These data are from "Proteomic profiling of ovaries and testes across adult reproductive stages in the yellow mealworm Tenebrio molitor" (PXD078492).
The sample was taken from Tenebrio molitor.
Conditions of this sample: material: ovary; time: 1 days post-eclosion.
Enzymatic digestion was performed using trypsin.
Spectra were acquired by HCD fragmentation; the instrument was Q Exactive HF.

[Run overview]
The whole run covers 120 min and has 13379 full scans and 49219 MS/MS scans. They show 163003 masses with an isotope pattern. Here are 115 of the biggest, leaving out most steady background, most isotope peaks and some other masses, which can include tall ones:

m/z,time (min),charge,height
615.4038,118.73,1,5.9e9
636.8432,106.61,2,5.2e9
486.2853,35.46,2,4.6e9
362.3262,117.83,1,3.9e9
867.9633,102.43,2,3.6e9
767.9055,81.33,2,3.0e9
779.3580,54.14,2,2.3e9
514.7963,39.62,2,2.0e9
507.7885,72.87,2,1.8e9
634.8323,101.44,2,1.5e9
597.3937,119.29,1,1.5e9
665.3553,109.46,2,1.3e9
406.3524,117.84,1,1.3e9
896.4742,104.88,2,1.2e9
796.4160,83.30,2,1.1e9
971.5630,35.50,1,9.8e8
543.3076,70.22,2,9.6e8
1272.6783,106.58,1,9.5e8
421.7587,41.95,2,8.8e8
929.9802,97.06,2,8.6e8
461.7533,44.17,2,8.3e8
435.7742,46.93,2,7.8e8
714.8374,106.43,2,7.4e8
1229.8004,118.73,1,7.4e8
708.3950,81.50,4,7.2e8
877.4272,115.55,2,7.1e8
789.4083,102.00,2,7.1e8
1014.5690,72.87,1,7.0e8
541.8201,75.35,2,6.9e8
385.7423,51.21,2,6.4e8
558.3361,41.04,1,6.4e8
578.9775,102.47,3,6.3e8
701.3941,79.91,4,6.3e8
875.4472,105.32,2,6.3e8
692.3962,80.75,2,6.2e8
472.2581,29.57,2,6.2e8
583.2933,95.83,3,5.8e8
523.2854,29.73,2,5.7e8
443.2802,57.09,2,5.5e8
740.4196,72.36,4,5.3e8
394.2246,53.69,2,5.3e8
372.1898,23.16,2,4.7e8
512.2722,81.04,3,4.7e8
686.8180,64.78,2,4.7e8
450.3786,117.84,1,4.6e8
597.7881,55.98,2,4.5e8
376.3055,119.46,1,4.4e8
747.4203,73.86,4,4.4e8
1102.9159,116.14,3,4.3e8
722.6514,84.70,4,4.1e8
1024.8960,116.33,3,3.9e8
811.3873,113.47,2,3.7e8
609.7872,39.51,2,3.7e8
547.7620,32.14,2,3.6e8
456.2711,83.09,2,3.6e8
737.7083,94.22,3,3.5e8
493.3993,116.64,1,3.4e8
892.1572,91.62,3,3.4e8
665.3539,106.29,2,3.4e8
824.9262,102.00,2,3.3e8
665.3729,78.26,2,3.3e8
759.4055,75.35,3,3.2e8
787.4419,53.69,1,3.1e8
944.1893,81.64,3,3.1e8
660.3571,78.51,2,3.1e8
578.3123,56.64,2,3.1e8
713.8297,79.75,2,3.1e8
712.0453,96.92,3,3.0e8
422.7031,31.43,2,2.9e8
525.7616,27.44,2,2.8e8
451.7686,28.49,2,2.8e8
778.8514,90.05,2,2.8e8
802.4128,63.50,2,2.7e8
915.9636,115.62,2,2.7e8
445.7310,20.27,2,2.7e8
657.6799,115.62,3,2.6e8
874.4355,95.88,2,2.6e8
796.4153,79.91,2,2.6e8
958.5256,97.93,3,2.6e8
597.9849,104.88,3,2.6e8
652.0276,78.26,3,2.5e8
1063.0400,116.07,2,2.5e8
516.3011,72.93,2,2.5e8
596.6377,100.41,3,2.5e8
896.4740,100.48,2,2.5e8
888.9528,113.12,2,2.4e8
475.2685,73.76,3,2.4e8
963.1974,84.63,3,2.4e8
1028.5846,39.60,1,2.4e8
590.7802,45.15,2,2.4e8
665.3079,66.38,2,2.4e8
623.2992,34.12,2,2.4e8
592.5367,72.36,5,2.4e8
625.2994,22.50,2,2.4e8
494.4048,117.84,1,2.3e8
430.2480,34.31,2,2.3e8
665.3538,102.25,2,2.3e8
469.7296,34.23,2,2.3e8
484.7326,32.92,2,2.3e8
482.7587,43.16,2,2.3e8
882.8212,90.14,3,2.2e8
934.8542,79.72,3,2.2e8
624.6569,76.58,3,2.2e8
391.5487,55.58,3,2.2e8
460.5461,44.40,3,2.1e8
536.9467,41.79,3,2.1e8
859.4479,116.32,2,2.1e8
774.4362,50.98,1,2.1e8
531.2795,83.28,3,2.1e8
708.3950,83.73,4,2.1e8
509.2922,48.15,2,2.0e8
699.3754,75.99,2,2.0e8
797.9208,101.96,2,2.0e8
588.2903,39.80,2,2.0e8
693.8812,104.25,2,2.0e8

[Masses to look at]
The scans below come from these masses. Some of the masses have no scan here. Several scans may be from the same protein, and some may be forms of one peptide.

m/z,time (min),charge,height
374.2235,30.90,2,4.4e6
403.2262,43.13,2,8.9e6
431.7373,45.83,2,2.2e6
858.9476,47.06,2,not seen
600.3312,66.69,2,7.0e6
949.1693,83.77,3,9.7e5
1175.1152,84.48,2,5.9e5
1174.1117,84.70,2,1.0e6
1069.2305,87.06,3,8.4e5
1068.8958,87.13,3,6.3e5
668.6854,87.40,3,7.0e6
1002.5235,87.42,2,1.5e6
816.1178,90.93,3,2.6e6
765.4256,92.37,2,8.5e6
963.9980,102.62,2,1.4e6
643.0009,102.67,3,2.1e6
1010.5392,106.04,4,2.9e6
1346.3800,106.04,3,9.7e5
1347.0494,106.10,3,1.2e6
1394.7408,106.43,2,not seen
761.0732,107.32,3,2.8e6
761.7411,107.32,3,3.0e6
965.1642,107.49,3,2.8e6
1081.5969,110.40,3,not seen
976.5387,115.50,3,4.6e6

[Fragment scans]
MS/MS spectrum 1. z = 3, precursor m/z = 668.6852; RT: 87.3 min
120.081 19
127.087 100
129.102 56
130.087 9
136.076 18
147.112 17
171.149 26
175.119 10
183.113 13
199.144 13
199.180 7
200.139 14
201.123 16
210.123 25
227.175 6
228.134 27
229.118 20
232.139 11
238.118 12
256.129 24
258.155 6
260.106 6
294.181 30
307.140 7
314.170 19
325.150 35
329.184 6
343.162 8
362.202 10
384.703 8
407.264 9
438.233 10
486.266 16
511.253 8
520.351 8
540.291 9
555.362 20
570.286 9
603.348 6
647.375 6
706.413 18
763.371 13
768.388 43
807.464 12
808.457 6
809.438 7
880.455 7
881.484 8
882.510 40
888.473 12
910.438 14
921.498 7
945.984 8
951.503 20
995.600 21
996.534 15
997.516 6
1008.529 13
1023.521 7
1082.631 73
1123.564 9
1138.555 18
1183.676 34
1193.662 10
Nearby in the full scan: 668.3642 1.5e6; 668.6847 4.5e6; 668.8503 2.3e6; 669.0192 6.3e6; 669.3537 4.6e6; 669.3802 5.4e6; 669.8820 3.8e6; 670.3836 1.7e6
Ions assigned:
mz,ion
147.112,y1
294.181,y2
407.264,y3
520.351,y4
706.413,y6
807.464,y7
921.498,y8
1008.529,y9
1123.564,y10
888.473,y16^2+
945.984,y17^2+
229.118,b2
486.266,b4
768.388,b7
384.703,b7^2+
881.484,b8
129.102,y1-H2O
130.087,y1-NH3
201.123,a2
511.253,int(PGQLD)
120.081,imm(F)
Putative peptide: LDTRPGQLDSNTGELIFK, 99%
Source protein: Moesin/ezrin/radixin homolog 1 (GEV33_008956, A0A8J6LA58)

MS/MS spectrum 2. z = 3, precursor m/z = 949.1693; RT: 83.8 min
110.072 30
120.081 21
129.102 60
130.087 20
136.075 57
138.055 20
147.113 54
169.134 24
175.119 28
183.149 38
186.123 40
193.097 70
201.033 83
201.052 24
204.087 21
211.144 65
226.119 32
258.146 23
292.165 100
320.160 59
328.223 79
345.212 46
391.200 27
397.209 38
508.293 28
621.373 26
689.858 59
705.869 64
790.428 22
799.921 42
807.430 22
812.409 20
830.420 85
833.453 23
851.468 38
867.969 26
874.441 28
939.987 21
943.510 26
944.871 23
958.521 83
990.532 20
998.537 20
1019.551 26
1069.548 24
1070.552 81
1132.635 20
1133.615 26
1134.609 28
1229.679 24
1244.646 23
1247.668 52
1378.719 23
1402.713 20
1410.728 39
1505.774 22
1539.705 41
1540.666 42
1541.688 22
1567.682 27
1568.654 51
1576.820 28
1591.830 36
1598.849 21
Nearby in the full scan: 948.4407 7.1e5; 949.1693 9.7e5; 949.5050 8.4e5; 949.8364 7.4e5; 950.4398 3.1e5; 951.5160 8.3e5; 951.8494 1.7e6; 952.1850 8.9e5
Ions assigned:
mz,ion
147.113,y1
958.521,y8
1402.713,y12
1598.849,y14
799.921,y14^2+
258.146,b3
508.293,b5
621.373,b6
851.468,b8
1019.551,b10
1132.635,b11
1247.668,b12
129.102,y1-H2O
130.087,y1-NH3
1069.548,y9-NH3
1378.719,y25-H2O^2+
833.453,b8-H2O
807.430,b16-H2O^2+
943.510,p-NH3^3+
397.209,int(PAID)
110.072,imm(H)
Putative peptide: AVSIHITEPAIDPVTSQQPSEKELQK, 90%
Source protein: Moesin/ezrin/radixin homolog 1 (GEV33_008956, A0A8J6LA58)

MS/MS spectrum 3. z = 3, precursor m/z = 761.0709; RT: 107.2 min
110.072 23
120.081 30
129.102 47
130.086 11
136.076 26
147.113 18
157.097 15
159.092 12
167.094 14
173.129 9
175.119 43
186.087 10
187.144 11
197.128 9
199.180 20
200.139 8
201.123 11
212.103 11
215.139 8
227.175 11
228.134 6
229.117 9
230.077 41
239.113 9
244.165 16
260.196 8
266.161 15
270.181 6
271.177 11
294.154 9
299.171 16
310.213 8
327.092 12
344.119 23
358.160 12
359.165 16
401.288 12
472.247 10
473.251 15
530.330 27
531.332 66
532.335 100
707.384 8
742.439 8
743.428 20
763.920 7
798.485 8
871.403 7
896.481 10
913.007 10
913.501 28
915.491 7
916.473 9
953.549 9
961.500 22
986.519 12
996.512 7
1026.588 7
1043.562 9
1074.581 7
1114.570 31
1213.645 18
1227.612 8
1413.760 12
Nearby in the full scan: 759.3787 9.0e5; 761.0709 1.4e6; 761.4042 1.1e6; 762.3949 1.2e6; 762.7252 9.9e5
Ions assigned:
mz,ion
147.113,y1
244.165,y2
986.519,y9
1114.570,y11
1213.645,y12
1413.760,y14
707.384,y14^2+
763.920,y15^2+
913.007,y18^2+
230.077,b2
344.119,b3
129.102,y1-H2O
130.086,y1-NH3
1074.581,y21-H2O^2+
327.092,b3-NH3
186.087,int(GAG)
228.134,int(VGA)
299.171,int(LGQ)
358.160,int(EEV)
Putative peptide: DNNLGQLITVVGAGEEVAKEPK, 90%
Source protein: Moesin/ezrin/radixin homolog 1 (GEV33_008956, A0A8J6LA58)

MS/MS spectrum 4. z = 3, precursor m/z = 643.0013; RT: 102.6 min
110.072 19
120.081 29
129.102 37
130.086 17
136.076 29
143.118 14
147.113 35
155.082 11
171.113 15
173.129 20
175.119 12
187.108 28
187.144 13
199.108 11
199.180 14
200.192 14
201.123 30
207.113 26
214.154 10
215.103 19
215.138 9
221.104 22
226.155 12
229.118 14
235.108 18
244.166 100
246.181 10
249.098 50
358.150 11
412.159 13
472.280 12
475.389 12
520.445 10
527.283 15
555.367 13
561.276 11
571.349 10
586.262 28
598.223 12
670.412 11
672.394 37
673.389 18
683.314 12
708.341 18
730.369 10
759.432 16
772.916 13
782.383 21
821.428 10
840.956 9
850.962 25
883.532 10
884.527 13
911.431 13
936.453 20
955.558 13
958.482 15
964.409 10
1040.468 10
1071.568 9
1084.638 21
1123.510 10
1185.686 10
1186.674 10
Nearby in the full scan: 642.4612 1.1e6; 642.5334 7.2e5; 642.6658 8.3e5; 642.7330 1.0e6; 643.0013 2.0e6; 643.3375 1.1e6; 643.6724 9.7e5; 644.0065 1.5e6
Ions assigned:
mz,ion
147.113,y1
244.166,y2
472.280,y4
571.349,y5
672.394,y6
358.150,b3
586.262,b5
683.314,b6
782.383,b7
911.431,b8
1040.468,b9
129.102,y1-H2O
130.086,y1-NH3
226.155,y2-H2O
1123.510,b10-H2O
110.072,imm(H)
136.076,imm(Y)
Putative peptide: YGHLDPVEETLTVIDPK isolated at M+1, 99%
Source protein: Moesin/ezrin/radixin homolog 1 (GEV33_008956, A0A8J6LA58)

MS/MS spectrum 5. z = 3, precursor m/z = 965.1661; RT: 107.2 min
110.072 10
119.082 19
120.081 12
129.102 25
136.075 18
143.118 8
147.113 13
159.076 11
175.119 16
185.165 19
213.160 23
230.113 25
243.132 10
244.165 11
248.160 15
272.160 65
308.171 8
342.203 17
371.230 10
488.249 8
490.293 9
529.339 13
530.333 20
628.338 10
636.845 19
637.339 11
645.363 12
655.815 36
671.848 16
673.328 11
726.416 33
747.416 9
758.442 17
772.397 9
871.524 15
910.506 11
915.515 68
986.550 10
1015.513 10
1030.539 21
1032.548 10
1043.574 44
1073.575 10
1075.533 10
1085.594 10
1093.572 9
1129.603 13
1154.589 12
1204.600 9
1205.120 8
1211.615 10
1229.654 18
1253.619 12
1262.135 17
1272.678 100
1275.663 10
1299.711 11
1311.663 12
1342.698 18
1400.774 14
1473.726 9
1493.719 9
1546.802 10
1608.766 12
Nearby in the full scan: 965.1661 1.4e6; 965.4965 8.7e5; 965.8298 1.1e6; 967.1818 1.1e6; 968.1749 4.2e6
Ions assigned:
mz,ion
147.113,y1
248.160,y2
490.293,y4
747.416,y7
915.515,y9
1030.539,y10
1129.603,y11
1299.711,y13
1400.774,y14
1032.548,y20^2+
1204.600,y23^2+
1262.135,y24^2+
1311.663,y25^2+
159.076,b2
272.160,b3
371.230,b4
1493.719,b14
129.102,y1-H2O
1253.619,y24-NH3^2+
244.165,a3
110.072,imm(H)
Putative peptide: TGIVDTENGQVEHLTGIVDPASGLIETK, 99%
Source protein: Moesin/ezrin/radixin homolog 1 (GEV33_008956, A0A8J6LA58)

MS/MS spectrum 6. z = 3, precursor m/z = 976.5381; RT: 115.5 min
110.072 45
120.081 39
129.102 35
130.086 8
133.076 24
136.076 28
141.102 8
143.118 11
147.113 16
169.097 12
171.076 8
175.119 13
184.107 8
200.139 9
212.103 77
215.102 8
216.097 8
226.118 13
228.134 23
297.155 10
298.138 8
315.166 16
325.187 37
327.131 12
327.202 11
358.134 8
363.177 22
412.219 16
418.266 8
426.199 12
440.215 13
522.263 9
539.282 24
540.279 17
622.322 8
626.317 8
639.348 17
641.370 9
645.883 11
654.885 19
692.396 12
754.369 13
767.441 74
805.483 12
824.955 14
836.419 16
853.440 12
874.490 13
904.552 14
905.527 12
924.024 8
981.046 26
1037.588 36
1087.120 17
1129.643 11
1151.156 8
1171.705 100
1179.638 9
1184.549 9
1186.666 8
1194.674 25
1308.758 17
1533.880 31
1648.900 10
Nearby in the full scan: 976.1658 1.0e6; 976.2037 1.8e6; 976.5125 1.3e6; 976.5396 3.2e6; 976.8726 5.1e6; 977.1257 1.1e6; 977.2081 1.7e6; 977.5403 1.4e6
Ions assigned:
mz,ion
175.119,y1
692.396,y6
805.483,y7
904.552,y8
1171.705,y11
1308.758,y12
654.885,y12^2+
1533.880,y14
767.441,y14^2+
1648.900,y15
824.955,y15^2+
874.490,y16^2+
924.024,y17^2+
981.046,y18^2+
1037.588,y19^2+
1087.120,y20^2+
1151.156,y21^2+
1194.674,y22^2+
215.102,b2
426.199,b4
539.282,b5
626.317,b6
754.369,b7
853.440,b8
1179.638,b11
645.883,y12-H2O^2+
836.419,b8-NH3
141.102,int(PA-CO)
169.097,int(PA)
184.107,int(PN-CO)
200.139,int(NL-CO)
212.103,int(PN)
216.097,int(SQ)
226.118,int(PQ)
228.134,int(NL)
297.155,int(NLS-H2O)
315.166,int(NLS)
325.187,int(PNL)
327.131,int(DPN)
327.202,int(VIN)
363.177,int(PQH)
412.219,int(PNLS)
440.215,int(DPNL)
540.279,int(PNLSQ)
639.348,int(PNLSQV)
110.072,imm(H)
Putative peptide: VDPNLSQVINVVDPQHPAVVITTITTR isolated at M+1, 99%
Source protein: Moesin/ezrin/radixin homolog 1 (GEV33_008956, A0A8J6LA58)

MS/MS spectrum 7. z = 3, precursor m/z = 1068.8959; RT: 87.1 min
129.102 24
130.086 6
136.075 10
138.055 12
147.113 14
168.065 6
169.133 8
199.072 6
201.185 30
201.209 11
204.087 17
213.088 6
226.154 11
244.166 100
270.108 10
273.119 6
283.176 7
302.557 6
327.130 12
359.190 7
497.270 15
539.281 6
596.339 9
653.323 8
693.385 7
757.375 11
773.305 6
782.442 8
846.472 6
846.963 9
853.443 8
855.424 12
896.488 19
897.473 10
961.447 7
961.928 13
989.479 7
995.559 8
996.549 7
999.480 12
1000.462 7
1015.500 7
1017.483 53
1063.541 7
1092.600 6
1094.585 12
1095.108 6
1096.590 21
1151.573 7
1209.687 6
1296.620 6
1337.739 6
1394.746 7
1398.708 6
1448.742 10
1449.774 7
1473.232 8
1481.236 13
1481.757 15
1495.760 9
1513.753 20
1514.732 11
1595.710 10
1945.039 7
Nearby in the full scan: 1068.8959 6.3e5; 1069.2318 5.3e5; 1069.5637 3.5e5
Ions assigned:
mz,ion
147.113,y1
244.166,y2
359.190,y3
782.442,y8
896.488,y9
995.559,y10
1096.590,y11
1209.687,y12
1337.739,y13
1394.746,y14
846.472,y17^2+
1094.585,y22^2+
1017.483,b10
1398.708,b14
1513.753,b15
757.375,b15^2+
855.424,b17^2+
1481.236,b30^2+
129.102,y1-H2O
130.086,y1-NH3
226.154,y2-H2O
596.339,y12-H2O^2+
199.072,b2-H2O
270.108,b3-H2O
773.305,b8-NH3
999.480,b10-H2O
1000.462,b10-NH3
1495.760,b15-H2O
989.479,b20-H2O^2+
213.088,int(DP)
273.119,int(TGN)
283.176,int(PGK)
497.270,int(PGKVD)
Putative peptide: DTATGNTEKVPGKVDPVTGQITVNGGPVIDPK, 90%
Source protein: Moesin/ezrin/radixin homolog 1 (GEV33_008956, A0A8J6LA58)

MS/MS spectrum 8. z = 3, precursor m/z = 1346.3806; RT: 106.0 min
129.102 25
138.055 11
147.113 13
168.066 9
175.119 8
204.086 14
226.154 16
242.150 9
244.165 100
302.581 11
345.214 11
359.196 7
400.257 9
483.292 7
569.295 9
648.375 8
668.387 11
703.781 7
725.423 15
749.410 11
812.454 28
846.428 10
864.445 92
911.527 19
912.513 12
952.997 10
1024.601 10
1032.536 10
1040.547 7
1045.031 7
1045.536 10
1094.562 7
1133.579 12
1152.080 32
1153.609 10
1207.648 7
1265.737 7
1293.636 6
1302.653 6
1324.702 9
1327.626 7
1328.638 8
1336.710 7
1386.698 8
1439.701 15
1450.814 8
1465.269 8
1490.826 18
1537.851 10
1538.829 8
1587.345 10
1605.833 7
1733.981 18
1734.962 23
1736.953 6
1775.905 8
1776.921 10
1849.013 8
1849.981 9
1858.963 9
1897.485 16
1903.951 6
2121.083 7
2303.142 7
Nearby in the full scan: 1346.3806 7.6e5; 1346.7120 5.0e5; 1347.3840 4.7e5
Ions assigned:
mz,ion
147.113,y1
244.165,y2
359.196,y3
668.387,y6
725.423,y7
812.454,y8
911.527,y9
1024.601,y10
1265.737,y12
1450.814,y14
1537.851,y15
1733.981,y17
1849.013,y18
400.257,b4
648.375,b6
749.410,b7
864.445,b8
1032.536,b10
1133.579,b11
1775.905,b17
1903.951,b18
1045.031,b20^2+
1094.562,b21^2+
2303.142,b22
1152.080,b22^2+
1293.636,b25^2+
129.102,y1-H2O
226.154,y2-H2O
483.292,b5-H2O
242.150,b5-H2O^2+
846.428,b8-H2O
1045.536,b20^2+ 13C
1776.921,b17 13C
Putative peptide: KGTITFTDPATGKQETVQGQVDPVSGQIQIVSGPVLDPK isolated at M+1, 85%
Source protein: Moesin/ezrin/radixin homolog 1 (GEV33_008956, A0A8J6LA58)

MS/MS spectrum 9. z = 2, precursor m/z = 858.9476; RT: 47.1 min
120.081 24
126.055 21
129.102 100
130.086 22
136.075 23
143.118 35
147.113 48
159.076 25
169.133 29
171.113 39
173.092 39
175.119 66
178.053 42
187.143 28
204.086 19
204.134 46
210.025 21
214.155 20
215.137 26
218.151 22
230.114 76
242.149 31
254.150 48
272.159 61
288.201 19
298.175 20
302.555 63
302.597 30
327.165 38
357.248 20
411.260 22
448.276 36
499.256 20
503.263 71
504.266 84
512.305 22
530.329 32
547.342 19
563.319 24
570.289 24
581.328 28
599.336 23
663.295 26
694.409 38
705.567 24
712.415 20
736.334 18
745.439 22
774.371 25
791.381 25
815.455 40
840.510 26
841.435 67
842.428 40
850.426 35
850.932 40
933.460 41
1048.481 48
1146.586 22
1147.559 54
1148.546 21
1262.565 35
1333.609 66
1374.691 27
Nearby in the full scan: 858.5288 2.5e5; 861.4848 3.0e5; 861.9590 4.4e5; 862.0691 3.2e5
Ions assigned:
mz,ion
147.113,y1
204.134,y2
1146.586,y11
1374.691,y13
159.076,b2
230.114,b3
129.102,y1-H2O
130.086,y1-NH3
850.426,p-NH3^2+
850.932,p-NH3^2+ 13C
Putative peptide: TGAIDLANGRVETTNGK, 80%
Source protein: Moesin/ezrin/radixin homolog 1 (GEV33_008956, A0A8J6LA58), if the peptide is right

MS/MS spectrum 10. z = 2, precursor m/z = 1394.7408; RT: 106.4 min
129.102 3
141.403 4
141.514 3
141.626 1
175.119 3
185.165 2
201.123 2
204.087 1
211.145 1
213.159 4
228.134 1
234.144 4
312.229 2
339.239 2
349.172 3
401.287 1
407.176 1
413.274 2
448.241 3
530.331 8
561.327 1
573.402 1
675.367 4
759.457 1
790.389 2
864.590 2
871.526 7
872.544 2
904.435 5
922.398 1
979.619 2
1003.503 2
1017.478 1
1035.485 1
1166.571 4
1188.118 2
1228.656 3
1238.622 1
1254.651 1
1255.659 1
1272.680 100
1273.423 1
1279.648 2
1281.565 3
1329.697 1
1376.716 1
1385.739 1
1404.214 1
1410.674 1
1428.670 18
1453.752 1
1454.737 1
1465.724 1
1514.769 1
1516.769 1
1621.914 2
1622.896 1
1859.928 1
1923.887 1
Ions assigned:
mz,ion
234.144,y2
349.172,y3
448.241,y4
561.327,y5
675.367,y6
790.389,y7
904.435,y8
1003.503,y9
1166.571,y10
1279.648,y11
1923.887,y17
1188.118,y21^2+
1238.622,y22^2+
213.159,b2
312.229,b3
413.274,b4
864.590,b8
979.619,b9
1621.914,b15
129.102,y1-H2O
185.165,a2
1385.739,p-NH3^2+
339.239,int(PIK)
Putative peptide: VIVTPIKIDENTGQIYVNDNIVDSK isolated at M+1, 99%
Source protein: Moesin/ezrin/radixin homolog 1 (GEV33_008956, A0A8J6LA58)

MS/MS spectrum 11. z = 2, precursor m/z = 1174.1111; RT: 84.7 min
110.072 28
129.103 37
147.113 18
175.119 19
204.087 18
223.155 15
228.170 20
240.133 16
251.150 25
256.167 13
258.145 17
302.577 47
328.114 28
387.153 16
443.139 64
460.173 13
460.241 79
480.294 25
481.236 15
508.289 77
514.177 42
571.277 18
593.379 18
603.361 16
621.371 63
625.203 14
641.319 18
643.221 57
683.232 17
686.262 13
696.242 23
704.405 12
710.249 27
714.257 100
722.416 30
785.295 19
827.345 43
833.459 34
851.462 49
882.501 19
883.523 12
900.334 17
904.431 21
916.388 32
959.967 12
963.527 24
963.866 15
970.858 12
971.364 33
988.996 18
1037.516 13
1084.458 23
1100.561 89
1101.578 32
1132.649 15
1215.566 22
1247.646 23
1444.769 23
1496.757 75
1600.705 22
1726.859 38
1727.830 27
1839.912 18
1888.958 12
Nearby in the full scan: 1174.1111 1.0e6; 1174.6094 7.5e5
Against scan 2, this peptide measures about 498.28 Da lighter. Shared peaks include that scan's b3, b5, b6, b8, b11, b12 and y1. Moved by the same mass: scan 2's y8 to 460.241 (y4 here), y12 to 904.431 (y8 here), y14 to 1100.561 (y10 here).
Ions assigned:
mz,ion
147.113,y1
460.241,y4
904.431,y8
1100.561,y10
1215.566,y11
1496.757,y14
1726.859,y16
1839.912,y17
988.996,y18^2+
258.145,b3
508.289,b5
621.371,b6
722.416,b7
851.462,b8
1132.649,b11
1247.646,b12
129.103,y1-H2O
571.277,y5-NH3
240.133,b3-H2O
603.361,b6-H2O
704.405,b7-H2O
833.459,b8-H2O
480.294,a5
593.379,a6
223.155,int(IH-CO)
251.150,int(IH)
110.072,imm(H)
Putative peptide: AVSIHITEPAIDPVTSQQPSEK, 99%
Source protein: Moesin/ezrin/radixin homolog 1 (GEV33_008956, A0A8J6LA58)

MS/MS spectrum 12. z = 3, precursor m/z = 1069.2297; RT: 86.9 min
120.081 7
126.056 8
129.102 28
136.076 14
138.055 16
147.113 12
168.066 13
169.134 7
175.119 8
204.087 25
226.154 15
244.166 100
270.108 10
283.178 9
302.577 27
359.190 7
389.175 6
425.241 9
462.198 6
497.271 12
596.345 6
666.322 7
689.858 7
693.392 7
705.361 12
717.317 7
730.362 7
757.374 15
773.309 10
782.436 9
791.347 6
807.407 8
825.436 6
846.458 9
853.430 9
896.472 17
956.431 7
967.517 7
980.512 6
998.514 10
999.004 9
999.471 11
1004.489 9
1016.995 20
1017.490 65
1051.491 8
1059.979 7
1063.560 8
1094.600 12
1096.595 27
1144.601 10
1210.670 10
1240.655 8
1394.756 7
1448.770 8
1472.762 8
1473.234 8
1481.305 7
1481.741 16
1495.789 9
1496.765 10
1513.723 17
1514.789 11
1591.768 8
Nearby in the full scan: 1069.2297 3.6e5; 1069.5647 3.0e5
Ions assigned:
mz,ion
147.113,y1
244.166,y2
359.190,y3
782.436,y8
896.472,y9
1096.595,y11
1394.756,y14
1495.789,y15
846.458,y17^2+
1094.600,y22^2+
1017.490,b10
1513.723,b15
757.374,b15^2+
998.514,b20^2+
1240.655,b25^2+
129.102,y1-H2O
226.154,y2-H2O
596.345,y12-H2O^2+
270.108,b3-H2O
773.309,b8-NH3
999.471,b10-H2O
1472.762,b30-NH3^2+
283.178,int(PGK)
425.241,int(PVID)
497.271,int(PGKVD)
Putative peptide: DTATGNTEKVPGKVDPVTGQITVNGGPVIDPK isolated at M+1, 90%
Source protein: Moesin/ezrin/radixin homolog 1 (GEV33_008956, A0A8J6LA58)

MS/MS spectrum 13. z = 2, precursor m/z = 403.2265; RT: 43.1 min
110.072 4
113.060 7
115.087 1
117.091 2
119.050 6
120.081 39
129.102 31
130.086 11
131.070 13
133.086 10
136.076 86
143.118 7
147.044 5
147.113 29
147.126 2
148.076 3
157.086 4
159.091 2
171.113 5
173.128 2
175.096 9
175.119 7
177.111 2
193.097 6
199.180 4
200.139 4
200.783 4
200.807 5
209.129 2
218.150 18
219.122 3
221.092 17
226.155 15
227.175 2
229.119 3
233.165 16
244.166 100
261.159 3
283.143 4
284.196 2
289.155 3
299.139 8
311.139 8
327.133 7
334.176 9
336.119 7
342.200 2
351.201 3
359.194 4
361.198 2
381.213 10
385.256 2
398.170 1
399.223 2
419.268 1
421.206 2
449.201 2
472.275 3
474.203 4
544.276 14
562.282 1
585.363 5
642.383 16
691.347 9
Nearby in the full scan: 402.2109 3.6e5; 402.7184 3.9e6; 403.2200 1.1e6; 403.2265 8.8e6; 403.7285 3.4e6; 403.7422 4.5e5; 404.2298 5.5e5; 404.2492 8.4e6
Ions assigned:
mz,ion
147.113,y1
244.166,y2
359.194,y3
472.275,y4
585.363,y5
642.383,y6
221.092,b2
334.176,b3
562.282,b5
129.102,y1-H2O
130.086,y1-NH3
226.155,y2-H2O
544.276,b5-H2O
193.097,a2
143.118,int(GL-CO)
171.113,int(GL)
199.180,int(LI-CO)
227.175,int(LI)
229.119,int(ID)
284.196,int(GLI)
342.200,int(LID)
399.223,int(GLID)
136.076,imm(Y)
Putative peptide: YGLIDPK, 99%
Source protein: Moesin/ezrin/radixin homolog 1 (GEV33_008956, A0A8J6LA58)

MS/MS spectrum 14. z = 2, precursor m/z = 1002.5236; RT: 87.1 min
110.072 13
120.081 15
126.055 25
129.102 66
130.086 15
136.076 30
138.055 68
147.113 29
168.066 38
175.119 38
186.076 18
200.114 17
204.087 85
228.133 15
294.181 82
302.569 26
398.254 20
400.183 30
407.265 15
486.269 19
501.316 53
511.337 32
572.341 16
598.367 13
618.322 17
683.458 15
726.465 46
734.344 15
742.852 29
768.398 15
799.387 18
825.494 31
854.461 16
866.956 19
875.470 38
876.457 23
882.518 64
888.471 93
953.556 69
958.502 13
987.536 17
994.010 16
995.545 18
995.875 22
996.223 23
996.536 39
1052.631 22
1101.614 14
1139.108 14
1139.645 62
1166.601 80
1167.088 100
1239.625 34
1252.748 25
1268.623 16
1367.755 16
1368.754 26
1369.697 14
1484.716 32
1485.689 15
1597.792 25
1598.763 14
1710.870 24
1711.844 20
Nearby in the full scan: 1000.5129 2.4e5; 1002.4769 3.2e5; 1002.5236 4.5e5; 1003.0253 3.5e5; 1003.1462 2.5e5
The same neutral mass as scan 1, in a different charge state and at about the same time. Shared peaks include scan 1's b4, b7, y1, y2, y3 and y16^2+.
Ions assigned:
mz,ion
147.113,y1
294.181,y2
407.265,y3
888.471,y16^2+
486.269,b4
768.398,b7
1484.716,b14
742.852,b14^2+
1597.792,b15
799.387,b15^2+
1710.870,b16
129.102,y1-H2O
130.086,y1-NH3
734.344,b14-NH3^2+
994.010,p-NH3^2+
120.081,imm(F)
Putative peptide: LDTRPGQLDSNTGELIFK, 90%
Source protein: Moesin/ezrin/radixin homolog 1 (GEV33_008956, A0A8J6LA58)

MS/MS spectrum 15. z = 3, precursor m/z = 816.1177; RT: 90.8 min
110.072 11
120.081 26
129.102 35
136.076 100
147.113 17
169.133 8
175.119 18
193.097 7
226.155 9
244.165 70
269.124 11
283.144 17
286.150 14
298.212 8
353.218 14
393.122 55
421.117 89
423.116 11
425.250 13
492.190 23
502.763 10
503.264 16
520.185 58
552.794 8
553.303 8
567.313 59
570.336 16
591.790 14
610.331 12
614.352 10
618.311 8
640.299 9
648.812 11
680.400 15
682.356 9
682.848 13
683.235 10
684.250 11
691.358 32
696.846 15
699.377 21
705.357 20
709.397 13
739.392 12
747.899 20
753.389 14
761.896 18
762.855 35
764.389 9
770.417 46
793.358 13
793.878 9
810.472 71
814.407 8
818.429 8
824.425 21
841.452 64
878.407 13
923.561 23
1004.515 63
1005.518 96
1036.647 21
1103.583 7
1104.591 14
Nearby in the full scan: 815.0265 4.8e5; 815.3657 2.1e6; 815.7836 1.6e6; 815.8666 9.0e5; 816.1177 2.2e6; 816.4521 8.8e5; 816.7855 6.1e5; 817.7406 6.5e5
Ions assigned:
mz,ion
147.113,y1
244.165,y2
614.352,y6
810.472,y8
923.561,y9
1036.647,y10
286.150,b2
610.331,b5
709.397,b6
824.425,b7
591.790,b10^2+
648.812,b11^2+
705.357,b12^2+
761.896,b13^2+
129.102,y1-H2O
226.155,y2-H2O
269.124,b2-NH3
640.299,b11-NH3^2+
696.846,b12-NH3^2+
753.389,b13-NH3^2+
353.218,int(PVGV)
567.313,int(PVGVVD)
Putative peptide: ERPVQVDKDDNIIIPVGVVDPK isolated at M+1, 99%
Source protein: Moesin/ezrin/radixin homolog 1 (GEV33_008956, A0A8J6LA58)

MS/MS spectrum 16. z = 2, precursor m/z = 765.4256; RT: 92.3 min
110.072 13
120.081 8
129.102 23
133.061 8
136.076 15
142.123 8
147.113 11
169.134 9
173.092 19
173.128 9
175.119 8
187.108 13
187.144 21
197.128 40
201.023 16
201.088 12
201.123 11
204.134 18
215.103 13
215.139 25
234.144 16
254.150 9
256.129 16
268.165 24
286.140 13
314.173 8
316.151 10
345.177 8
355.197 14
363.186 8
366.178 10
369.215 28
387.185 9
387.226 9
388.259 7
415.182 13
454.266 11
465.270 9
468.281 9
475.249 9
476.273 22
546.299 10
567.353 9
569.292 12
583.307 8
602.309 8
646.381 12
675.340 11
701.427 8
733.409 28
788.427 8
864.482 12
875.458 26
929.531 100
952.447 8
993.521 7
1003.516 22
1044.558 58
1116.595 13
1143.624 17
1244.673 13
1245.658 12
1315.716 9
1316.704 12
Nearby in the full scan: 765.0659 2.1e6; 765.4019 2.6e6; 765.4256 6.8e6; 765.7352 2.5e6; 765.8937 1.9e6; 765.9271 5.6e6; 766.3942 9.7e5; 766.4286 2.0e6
Ions assigned:
mz,ion
147.113,y1
234.144,y2
363.186,y3
476.273,y4
646.381,y6
733.409,y7
929.531,y9
465.270,y9^2+
1044.558,y10
1143.624,y11
1244.673,y12
1315.716,y13
215.139,b2
387.226,b4
129.102,y1-H2O
345.177,y3-H2O
197.128,b2-H2O
268.165,b3-H2O
369.215,b4-H2O
468.281,b5-H2O
583.307,b6-H2O
187.144,a2
173.092,int(TA)
173.128,int(TV-CO)
187.108,int(VS)
201.123,int(TV)
215.103,int(VD)
316.151,int(TVD)
387.185,int(ATVD)
454.266,int(PVSGI)
567.353,int(PVSGII)
Putative peptide: LTATVDPVSGIIESK, 99%
Source protein: Moesin/ezrin/radixin homolog 1 (GEV33_008956, A0A8J6LA58)
Likely co-fragmented peptide: EVHHVGKDELGVEYALEAIGK (3+, m/z 765.07): y2 204.134, b3 366.178, b5 602.309, y8 864.482, y9 993.521

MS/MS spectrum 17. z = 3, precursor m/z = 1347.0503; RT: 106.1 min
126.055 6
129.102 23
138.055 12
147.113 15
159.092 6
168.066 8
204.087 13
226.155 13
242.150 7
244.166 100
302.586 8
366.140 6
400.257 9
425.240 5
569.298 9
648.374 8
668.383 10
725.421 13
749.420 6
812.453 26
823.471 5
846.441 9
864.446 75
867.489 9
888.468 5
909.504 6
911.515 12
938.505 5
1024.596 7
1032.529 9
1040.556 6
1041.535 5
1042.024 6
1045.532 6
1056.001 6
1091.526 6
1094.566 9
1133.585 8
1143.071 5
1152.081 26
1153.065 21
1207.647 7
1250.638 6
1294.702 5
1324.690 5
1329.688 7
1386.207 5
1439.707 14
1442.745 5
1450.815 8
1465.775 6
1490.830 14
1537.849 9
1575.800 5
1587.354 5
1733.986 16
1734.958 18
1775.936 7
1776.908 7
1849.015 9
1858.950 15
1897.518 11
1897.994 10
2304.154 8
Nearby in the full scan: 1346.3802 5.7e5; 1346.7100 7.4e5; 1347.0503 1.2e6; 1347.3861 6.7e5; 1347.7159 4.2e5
Ions assigned:
mz,ion
147.113,y1
244.166,y2
725.421,y7
812.453,y8
911.515,y9
1024.596,y10
1450.815,y14
1537.849,y15
1733.986,y17
867.489,y17^2+
1849.015,y18
400.257,b4
648.374,b6
749.420,b7
864.446,b8
1032.529,b10
1133.585,b11
1575.800,b15
1775.936,b17
888.468,b17^2+
1094.566,b21^2+
1152.081,b22^2+
1386.207,b27^2+
1442.745,b28^2+
129.102,y1-H2O
226.155,y2-H2O
242.150,b5-H2O^2+
846.441,b8-H2O
1143.071,b22-H2O^2+
425.240,int(PVLD)
Putative peptide: KGTITFTDPATGKQETVQGQVDPVSGQIQIVSGPVLDPK isolated at M+3, 99%
Source protein: Moesin/ezrin/radixin homolog 1 (GEV33_008956, A0A8J6LA58)

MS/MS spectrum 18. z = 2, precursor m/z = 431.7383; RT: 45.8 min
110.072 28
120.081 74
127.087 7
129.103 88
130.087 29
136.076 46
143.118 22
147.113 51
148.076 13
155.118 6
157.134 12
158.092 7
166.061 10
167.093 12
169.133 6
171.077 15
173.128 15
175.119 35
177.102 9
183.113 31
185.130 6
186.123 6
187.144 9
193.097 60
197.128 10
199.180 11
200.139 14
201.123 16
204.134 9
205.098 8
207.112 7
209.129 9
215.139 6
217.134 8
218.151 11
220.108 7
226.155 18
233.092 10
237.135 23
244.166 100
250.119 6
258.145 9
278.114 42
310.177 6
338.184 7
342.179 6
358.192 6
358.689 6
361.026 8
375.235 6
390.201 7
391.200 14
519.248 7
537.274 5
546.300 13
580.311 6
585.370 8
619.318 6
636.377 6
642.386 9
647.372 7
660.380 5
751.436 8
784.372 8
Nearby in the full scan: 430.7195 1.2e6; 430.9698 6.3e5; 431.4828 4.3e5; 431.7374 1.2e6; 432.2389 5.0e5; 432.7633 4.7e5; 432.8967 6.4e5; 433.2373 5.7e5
Against scan 13, this peptide measures about 57.02 Da heavier. Shared peaks include scan 13's y1, y2, y5 and y6. Moved by the same mass: that scan's b2 to 278.114, b3 to 391.200, b5 to 619.318.
Ions assigned:
mz,ion
147.113,y1
244.166,y2
585.370,y5
642.386,y6
278.114,b2
391.200,b3
619.318,b5
129.103,y1-H2O
130.087,y1-NH3
226.155,y2-H2O
193.097,a1
250.119,a2
136.076,imm(Y)
Putative peptide: (cam)-YGLIDPK, 90%
Source protein: Moesin/ezrin/radixin homolog 1 (GEV33_008956, A0A8J6LA58)

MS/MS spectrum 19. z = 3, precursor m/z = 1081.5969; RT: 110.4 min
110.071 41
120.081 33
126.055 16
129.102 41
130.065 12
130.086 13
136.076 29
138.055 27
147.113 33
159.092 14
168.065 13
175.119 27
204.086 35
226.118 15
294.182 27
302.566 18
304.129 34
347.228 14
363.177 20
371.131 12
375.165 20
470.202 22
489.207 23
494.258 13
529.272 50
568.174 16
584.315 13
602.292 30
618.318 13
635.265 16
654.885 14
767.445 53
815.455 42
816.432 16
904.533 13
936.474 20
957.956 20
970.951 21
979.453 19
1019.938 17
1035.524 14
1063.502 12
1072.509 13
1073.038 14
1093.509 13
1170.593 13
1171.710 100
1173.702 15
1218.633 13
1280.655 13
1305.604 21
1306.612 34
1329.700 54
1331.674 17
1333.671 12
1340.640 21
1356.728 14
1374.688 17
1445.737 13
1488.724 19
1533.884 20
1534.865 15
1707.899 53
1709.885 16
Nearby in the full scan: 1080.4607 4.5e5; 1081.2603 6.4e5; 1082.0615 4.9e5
Ions assigned:
mz,ion
175.119,y1
904.533,y8
1171.710,y11
654.885,y12^2+
1533.884,y14
767.445,y14^2+
529.272,b5
584.315,b11^2+
1707.899,b16
1035.524,b19^2+
1218.633,b23^2+
816.432,y15-NH3^2+
363.177,int(PQH)
110.071,imm(H)
Putative peptide: TGRVDPNLSQVINVVDPQHPAVVITTITTR isolated at M+2, 90%
Source protein: Moesin/ezrin/radixin homolog 1 (GEV33_008956, A0A8J6LA58)

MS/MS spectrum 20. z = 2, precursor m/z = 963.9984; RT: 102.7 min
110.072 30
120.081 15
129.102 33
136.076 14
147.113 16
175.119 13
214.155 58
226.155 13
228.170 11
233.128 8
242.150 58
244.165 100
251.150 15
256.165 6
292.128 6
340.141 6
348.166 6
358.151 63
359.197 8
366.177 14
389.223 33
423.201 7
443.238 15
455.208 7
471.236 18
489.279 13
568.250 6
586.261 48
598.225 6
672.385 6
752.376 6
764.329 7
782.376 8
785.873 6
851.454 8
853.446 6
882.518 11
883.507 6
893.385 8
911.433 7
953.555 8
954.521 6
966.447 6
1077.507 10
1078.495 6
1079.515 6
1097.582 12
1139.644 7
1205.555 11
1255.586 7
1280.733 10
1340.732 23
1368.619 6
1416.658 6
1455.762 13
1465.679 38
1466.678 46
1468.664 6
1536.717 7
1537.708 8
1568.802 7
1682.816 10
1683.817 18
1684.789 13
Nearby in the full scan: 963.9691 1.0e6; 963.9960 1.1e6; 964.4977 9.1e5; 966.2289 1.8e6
Ions assigned:
mz,ion
147.113,y1
244.165,y2
359.197,y3
672.385,y6
1340.732,y12
1455.762,y13
853.446,y15^2+
358.151,b3
471.236,b4
586.261,b5
782.376,b7
911.433,b8
1682.816,b15
129.102,y1-H2O
226.155,y2-H2O
340.141,b3-H2O
568.250,b5-H2O
443.238,a4
366.177,int(HLD)
423.201,int(GHLD)
110.072,imm(H)
136.076,imm(Y)
1683.817,b15 13C
Putative peptide: YGHLDPVEETLTVIDPK isolated at M+1, 99%
Source protein: Moesin/ezrin/radixin homolog 1 (GEV33_008956, A0A8J6LA58)

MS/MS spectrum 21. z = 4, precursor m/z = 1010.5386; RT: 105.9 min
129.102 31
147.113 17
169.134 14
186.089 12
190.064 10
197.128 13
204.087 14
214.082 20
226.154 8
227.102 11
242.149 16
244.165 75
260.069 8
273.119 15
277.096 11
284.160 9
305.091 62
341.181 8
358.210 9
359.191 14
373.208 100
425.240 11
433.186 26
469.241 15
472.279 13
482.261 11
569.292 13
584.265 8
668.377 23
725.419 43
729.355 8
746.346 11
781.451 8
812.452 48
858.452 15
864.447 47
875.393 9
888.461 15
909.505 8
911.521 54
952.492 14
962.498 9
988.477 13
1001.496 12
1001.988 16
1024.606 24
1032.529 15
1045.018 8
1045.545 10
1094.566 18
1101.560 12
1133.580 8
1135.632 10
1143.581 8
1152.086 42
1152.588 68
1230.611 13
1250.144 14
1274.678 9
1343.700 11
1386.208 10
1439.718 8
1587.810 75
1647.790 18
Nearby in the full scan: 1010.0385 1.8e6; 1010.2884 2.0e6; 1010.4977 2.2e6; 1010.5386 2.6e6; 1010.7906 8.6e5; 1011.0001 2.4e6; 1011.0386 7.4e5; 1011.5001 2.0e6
Ions assigned:
mz,ion
147.113,y1
244.165,y2
359.191,y3
472.279,y4
725.419,y7
812.452,y8
911.521,y9
1024.606,y10
864.447,b8
1032.529,b10
1133.580,b11
888.461,b17^2+
952.492,b18^2+
1094.566,b21^2+
1152.086,b22^2+
1250.144,b24^2+
1386.208,b27^2+
129.102,y1-H2O
226.154,y2-H2O
341.181,y3-H2O
1135.632,y11-NH3
242.149,b5-H2O^2+
1143.581,b22-NH3^2+
273.119,int(SGQ)
284.160,int(PVS)
358.210,int(ATGK)
373.208,int(GTIT)
425.240,int(PVLD)
469.241,int(PVSGQ)
1152.588,b22^2+ 13C
Putative peptide: KGTITFTDPATGKQETVQGQVDPVSGQIQIVSGPVLDPK isolated at M+3, 90%
Source protein: Moesin/ezrin/radixin homolog 1 (GEV33_008956, A0A8J6LA58)

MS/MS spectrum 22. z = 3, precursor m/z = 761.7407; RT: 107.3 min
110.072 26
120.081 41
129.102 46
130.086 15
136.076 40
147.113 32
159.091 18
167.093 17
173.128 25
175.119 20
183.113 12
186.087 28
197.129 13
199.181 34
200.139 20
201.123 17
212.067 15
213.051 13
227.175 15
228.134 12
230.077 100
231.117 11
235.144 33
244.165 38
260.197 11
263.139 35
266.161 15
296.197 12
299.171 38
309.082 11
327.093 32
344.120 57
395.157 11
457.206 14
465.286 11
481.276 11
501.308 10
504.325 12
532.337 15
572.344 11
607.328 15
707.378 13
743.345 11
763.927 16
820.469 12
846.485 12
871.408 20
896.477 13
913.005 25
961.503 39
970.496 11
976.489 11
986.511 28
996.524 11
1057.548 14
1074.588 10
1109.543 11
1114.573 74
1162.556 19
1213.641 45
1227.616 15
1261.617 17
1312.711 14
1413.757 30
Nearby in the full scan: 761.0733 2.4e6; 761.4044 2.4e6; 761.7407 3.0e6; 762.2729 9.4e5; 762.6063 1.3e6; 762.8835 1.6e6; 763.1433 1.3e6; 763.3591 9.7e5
Ions assigned:
mz,ion
147.113,y1
244.165,y2
501.308,y4
572.344,y5
986.511,y9
1057.548,y10
1114.573,y11
1213.641,y12
607.328,y12^2+
1312.711,y13
1413.757,y14
707.378,y14^2+
763.927,y15^2+
820.469,y16^2+
913.005,y18^2+
230.077,b2
344.120,b3
457.206,b4
129.102,y1-H2O
130.086,y1-NH3
1074.588,y21-H2O^2+
212.067,b2-H2O
213.051,b2-NH3
327.093,b3-NH3
173.128,int(TV-CO)
183.113,int(TV-H2O)
186.087,int(GQ)
199.181,int(LI-CO)
200.139,int(AK)
201.123,int(TV)
227.175,int(LI)
228.134,int(NL)
299.171,int(LGQ)
Putative peptide: DNNLGQLITVVGAGEEVAKEPK isolated at M+2, 99%
Source protein: Moesin/ezrin/radixin homolog 1 (GEV33_008956, A0A8J6LA58)

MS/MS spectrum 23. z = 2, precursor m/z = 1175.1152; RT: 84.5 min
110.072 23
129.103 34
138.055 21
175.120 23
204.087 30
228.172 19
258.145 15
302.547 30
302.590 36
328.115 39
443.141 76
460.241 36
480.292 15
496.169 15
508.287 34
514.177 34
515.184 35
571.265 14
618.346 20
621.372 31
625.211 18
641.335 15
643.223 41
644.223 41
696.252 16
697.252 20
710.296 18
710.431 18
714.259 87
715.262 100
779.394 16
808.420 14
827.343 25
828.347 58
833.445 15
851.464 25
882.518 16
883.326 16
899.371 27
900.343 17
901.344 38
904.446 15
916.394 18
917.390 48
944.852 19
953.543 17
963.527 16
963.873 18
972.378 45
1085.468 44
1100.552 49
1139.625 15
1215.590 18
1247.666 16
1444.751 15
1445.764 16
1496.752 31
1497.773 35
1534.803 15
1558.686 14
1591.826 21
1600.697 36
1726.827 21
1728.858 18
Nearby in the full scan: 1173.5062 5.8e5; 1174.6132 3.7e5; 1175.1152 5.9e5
Ions assigned:
mz,ion
460.241,y4
904.446,y8
1100.552,y10
1215.590,y11
1496.752,y14
258.145,b3
508.287,b5
621.372,b6
851.464,b8
1247.666,b12
129.103,y1-H2O
571.265,y5-NH3
833.445,b8-H2O
480.292,a5
110.072,imm(H)
Putative peptide: AVSIHITEPAIDPVTSQQPSEK isolated at M+2, 90%
Source protein: Moesin/ezrin/radixin homolog 1 (GEV33_008956, A0A8J6LA58)

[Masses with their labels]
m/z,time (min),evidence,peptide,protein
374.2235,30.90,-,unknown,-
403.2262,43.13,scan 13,YGLIDPK,Moesin/ezrin/radixin homolog 1 (A0A8J6LA58)
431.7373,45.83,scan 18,(cam)-YGLIDPK,Moesin/ezrin/radixin homolog 1 (A0A8J6LA58)
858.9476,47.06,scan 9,TGAIDLANGRVETTNGK (uncertain),"Moesin/ezrin/radixin homolog 1 (A0A8J6LA58), if the peptide is right"
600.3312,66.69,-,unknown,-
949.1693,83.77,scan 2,AVSIHITEPAIDPVTSQQPSEKELQK,Moesin/ezrin/radixin homolog 1 (A0A8J6LA58)
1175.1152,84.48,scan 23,AVSIHITEPAIDPVTSQQPSEK isolated at M+2,Moesin/ezrin/radixin homolog 1 (A0A8J6LA58)
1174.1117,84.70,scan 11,AVSIHITEPAIDPVTSQQPSEK,Moesin/ezrin/radixin homolog 1 (A0A8J6LA58)
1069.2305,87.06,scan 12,DTATGNTEKVPGKVDPVTGQITVNGGPVIDPK isolated at M+1,Moesin/ezrin/radixin homolog 1 (A0A8J6LA58)
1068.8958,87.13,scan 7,DTATGNTEKVPGKVDPVTGQITVNGGPVIDPK,Moesin/ezrin/radixin homolog 1 (A0A8J6LA58)
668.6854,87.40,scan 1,LDTRPGQLDSNTGELIFK,Moesin/ezrin/radixin homolog 1 (A0A8J6LA58)
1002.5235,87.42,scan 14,LDTRPGQLDSNTGELIFK,Moesin/ezrin/radixin homolog 1 (A0A8J6LA58)
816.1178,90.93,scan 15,ERPVQVDKDDNIIIPVGVVDPK isolated at M+1,Moesin/ezrin/radixin homolog 1 (A0A8J6LA58)
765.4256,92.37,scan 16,LTATVDPVSGIIESK,Moesin/ezrin/radixin homolog 1 (A0A8J6LA58)
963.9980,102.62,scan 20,YGHLDPVEETLTVIDPK isolated at M+1,Moesin/ezrin/radixin homolog 1 (A0A8J6LA58)
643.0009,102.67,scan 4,YGHLDPVEETLTVIDPK isolated at M+1,Moesin/ezrin/radixin homolog 1 (A0A8J6LA58)
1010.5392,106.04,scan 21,KGTITFTDPATGKQETVQGQVDPVSGQIQIVSGPVLDPK isolated at M+3,Moesin/ezrin/radixin homolog 1 (A0A8J6LA58)
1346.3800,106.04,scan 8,KGTITFTDPATGKQETVQGQVDPVSGQIQIVSGPVLDPK isolated at M+1,Moesin/ezrin/radixin homolog 1 (A0A8J6LA58)
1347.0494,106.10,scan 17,KGTITFTDPATGKQETVQGQVDPVSGQIQIVSGPVLDPK isolated at M+3,Moesin/ezrin/radixin homolog 1 (A0A8J6LA58)
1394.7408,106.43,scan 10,VIVTPIKIDENTGQIYVNDNIVDSK isolated at M+1,Moesin/ezrin/radixin homolog 1 (A0A8J6LA58)
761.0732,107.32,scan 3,DNNLGQLITVVGAGEEVAKEPK,Moesin/ezrin/radixin homolog 1 (A0A8J6LA58)
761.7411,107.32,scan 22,DNNLGQLITVVGAGEEVAKEPK isolated at M+2,Moesin/ezrin/radixin homolog 1 (A0A8J6LA58)
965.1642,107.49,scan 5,TGIVDTENGQVEHLTGIVDPASGLIETK,Moesin/ezrin/radixin homolog 1 (A0A8J6LA58)
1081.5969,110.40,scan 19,TGRVDPNLSQVINVVDPQHPAVVITTITTR isolated at M+2,Moesin/ezrin/radixin homolog 1 (A0A8J6LA58)
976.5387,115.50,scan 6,VDPNLSQVINVVDPQHPAVVITTITTR isolated at M+1,Moesin/ezrin/radixin homolog 1 (A0A8J6LA58)

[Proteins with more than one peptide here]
- Scans 1, 2, 3, 4, 5, 6, 7, 8, 10, 11, 12, 13, 14, 15, 16, 17, 18, 19, 20, 21, 22 and 23: 14 peptides of Moesin/ezrin/radixin homolog 1 (GEV33_008956, A0A8J6LA58). These scans cover residues 1773-1818, 1823-1844, 1888-1902, 1922-1976, 2031-2052, 2115-2131, 2135-2152, 2170-2195, 2249-2276 and 2291-2322 of its 3252 residues. Scan 9 may belong here too.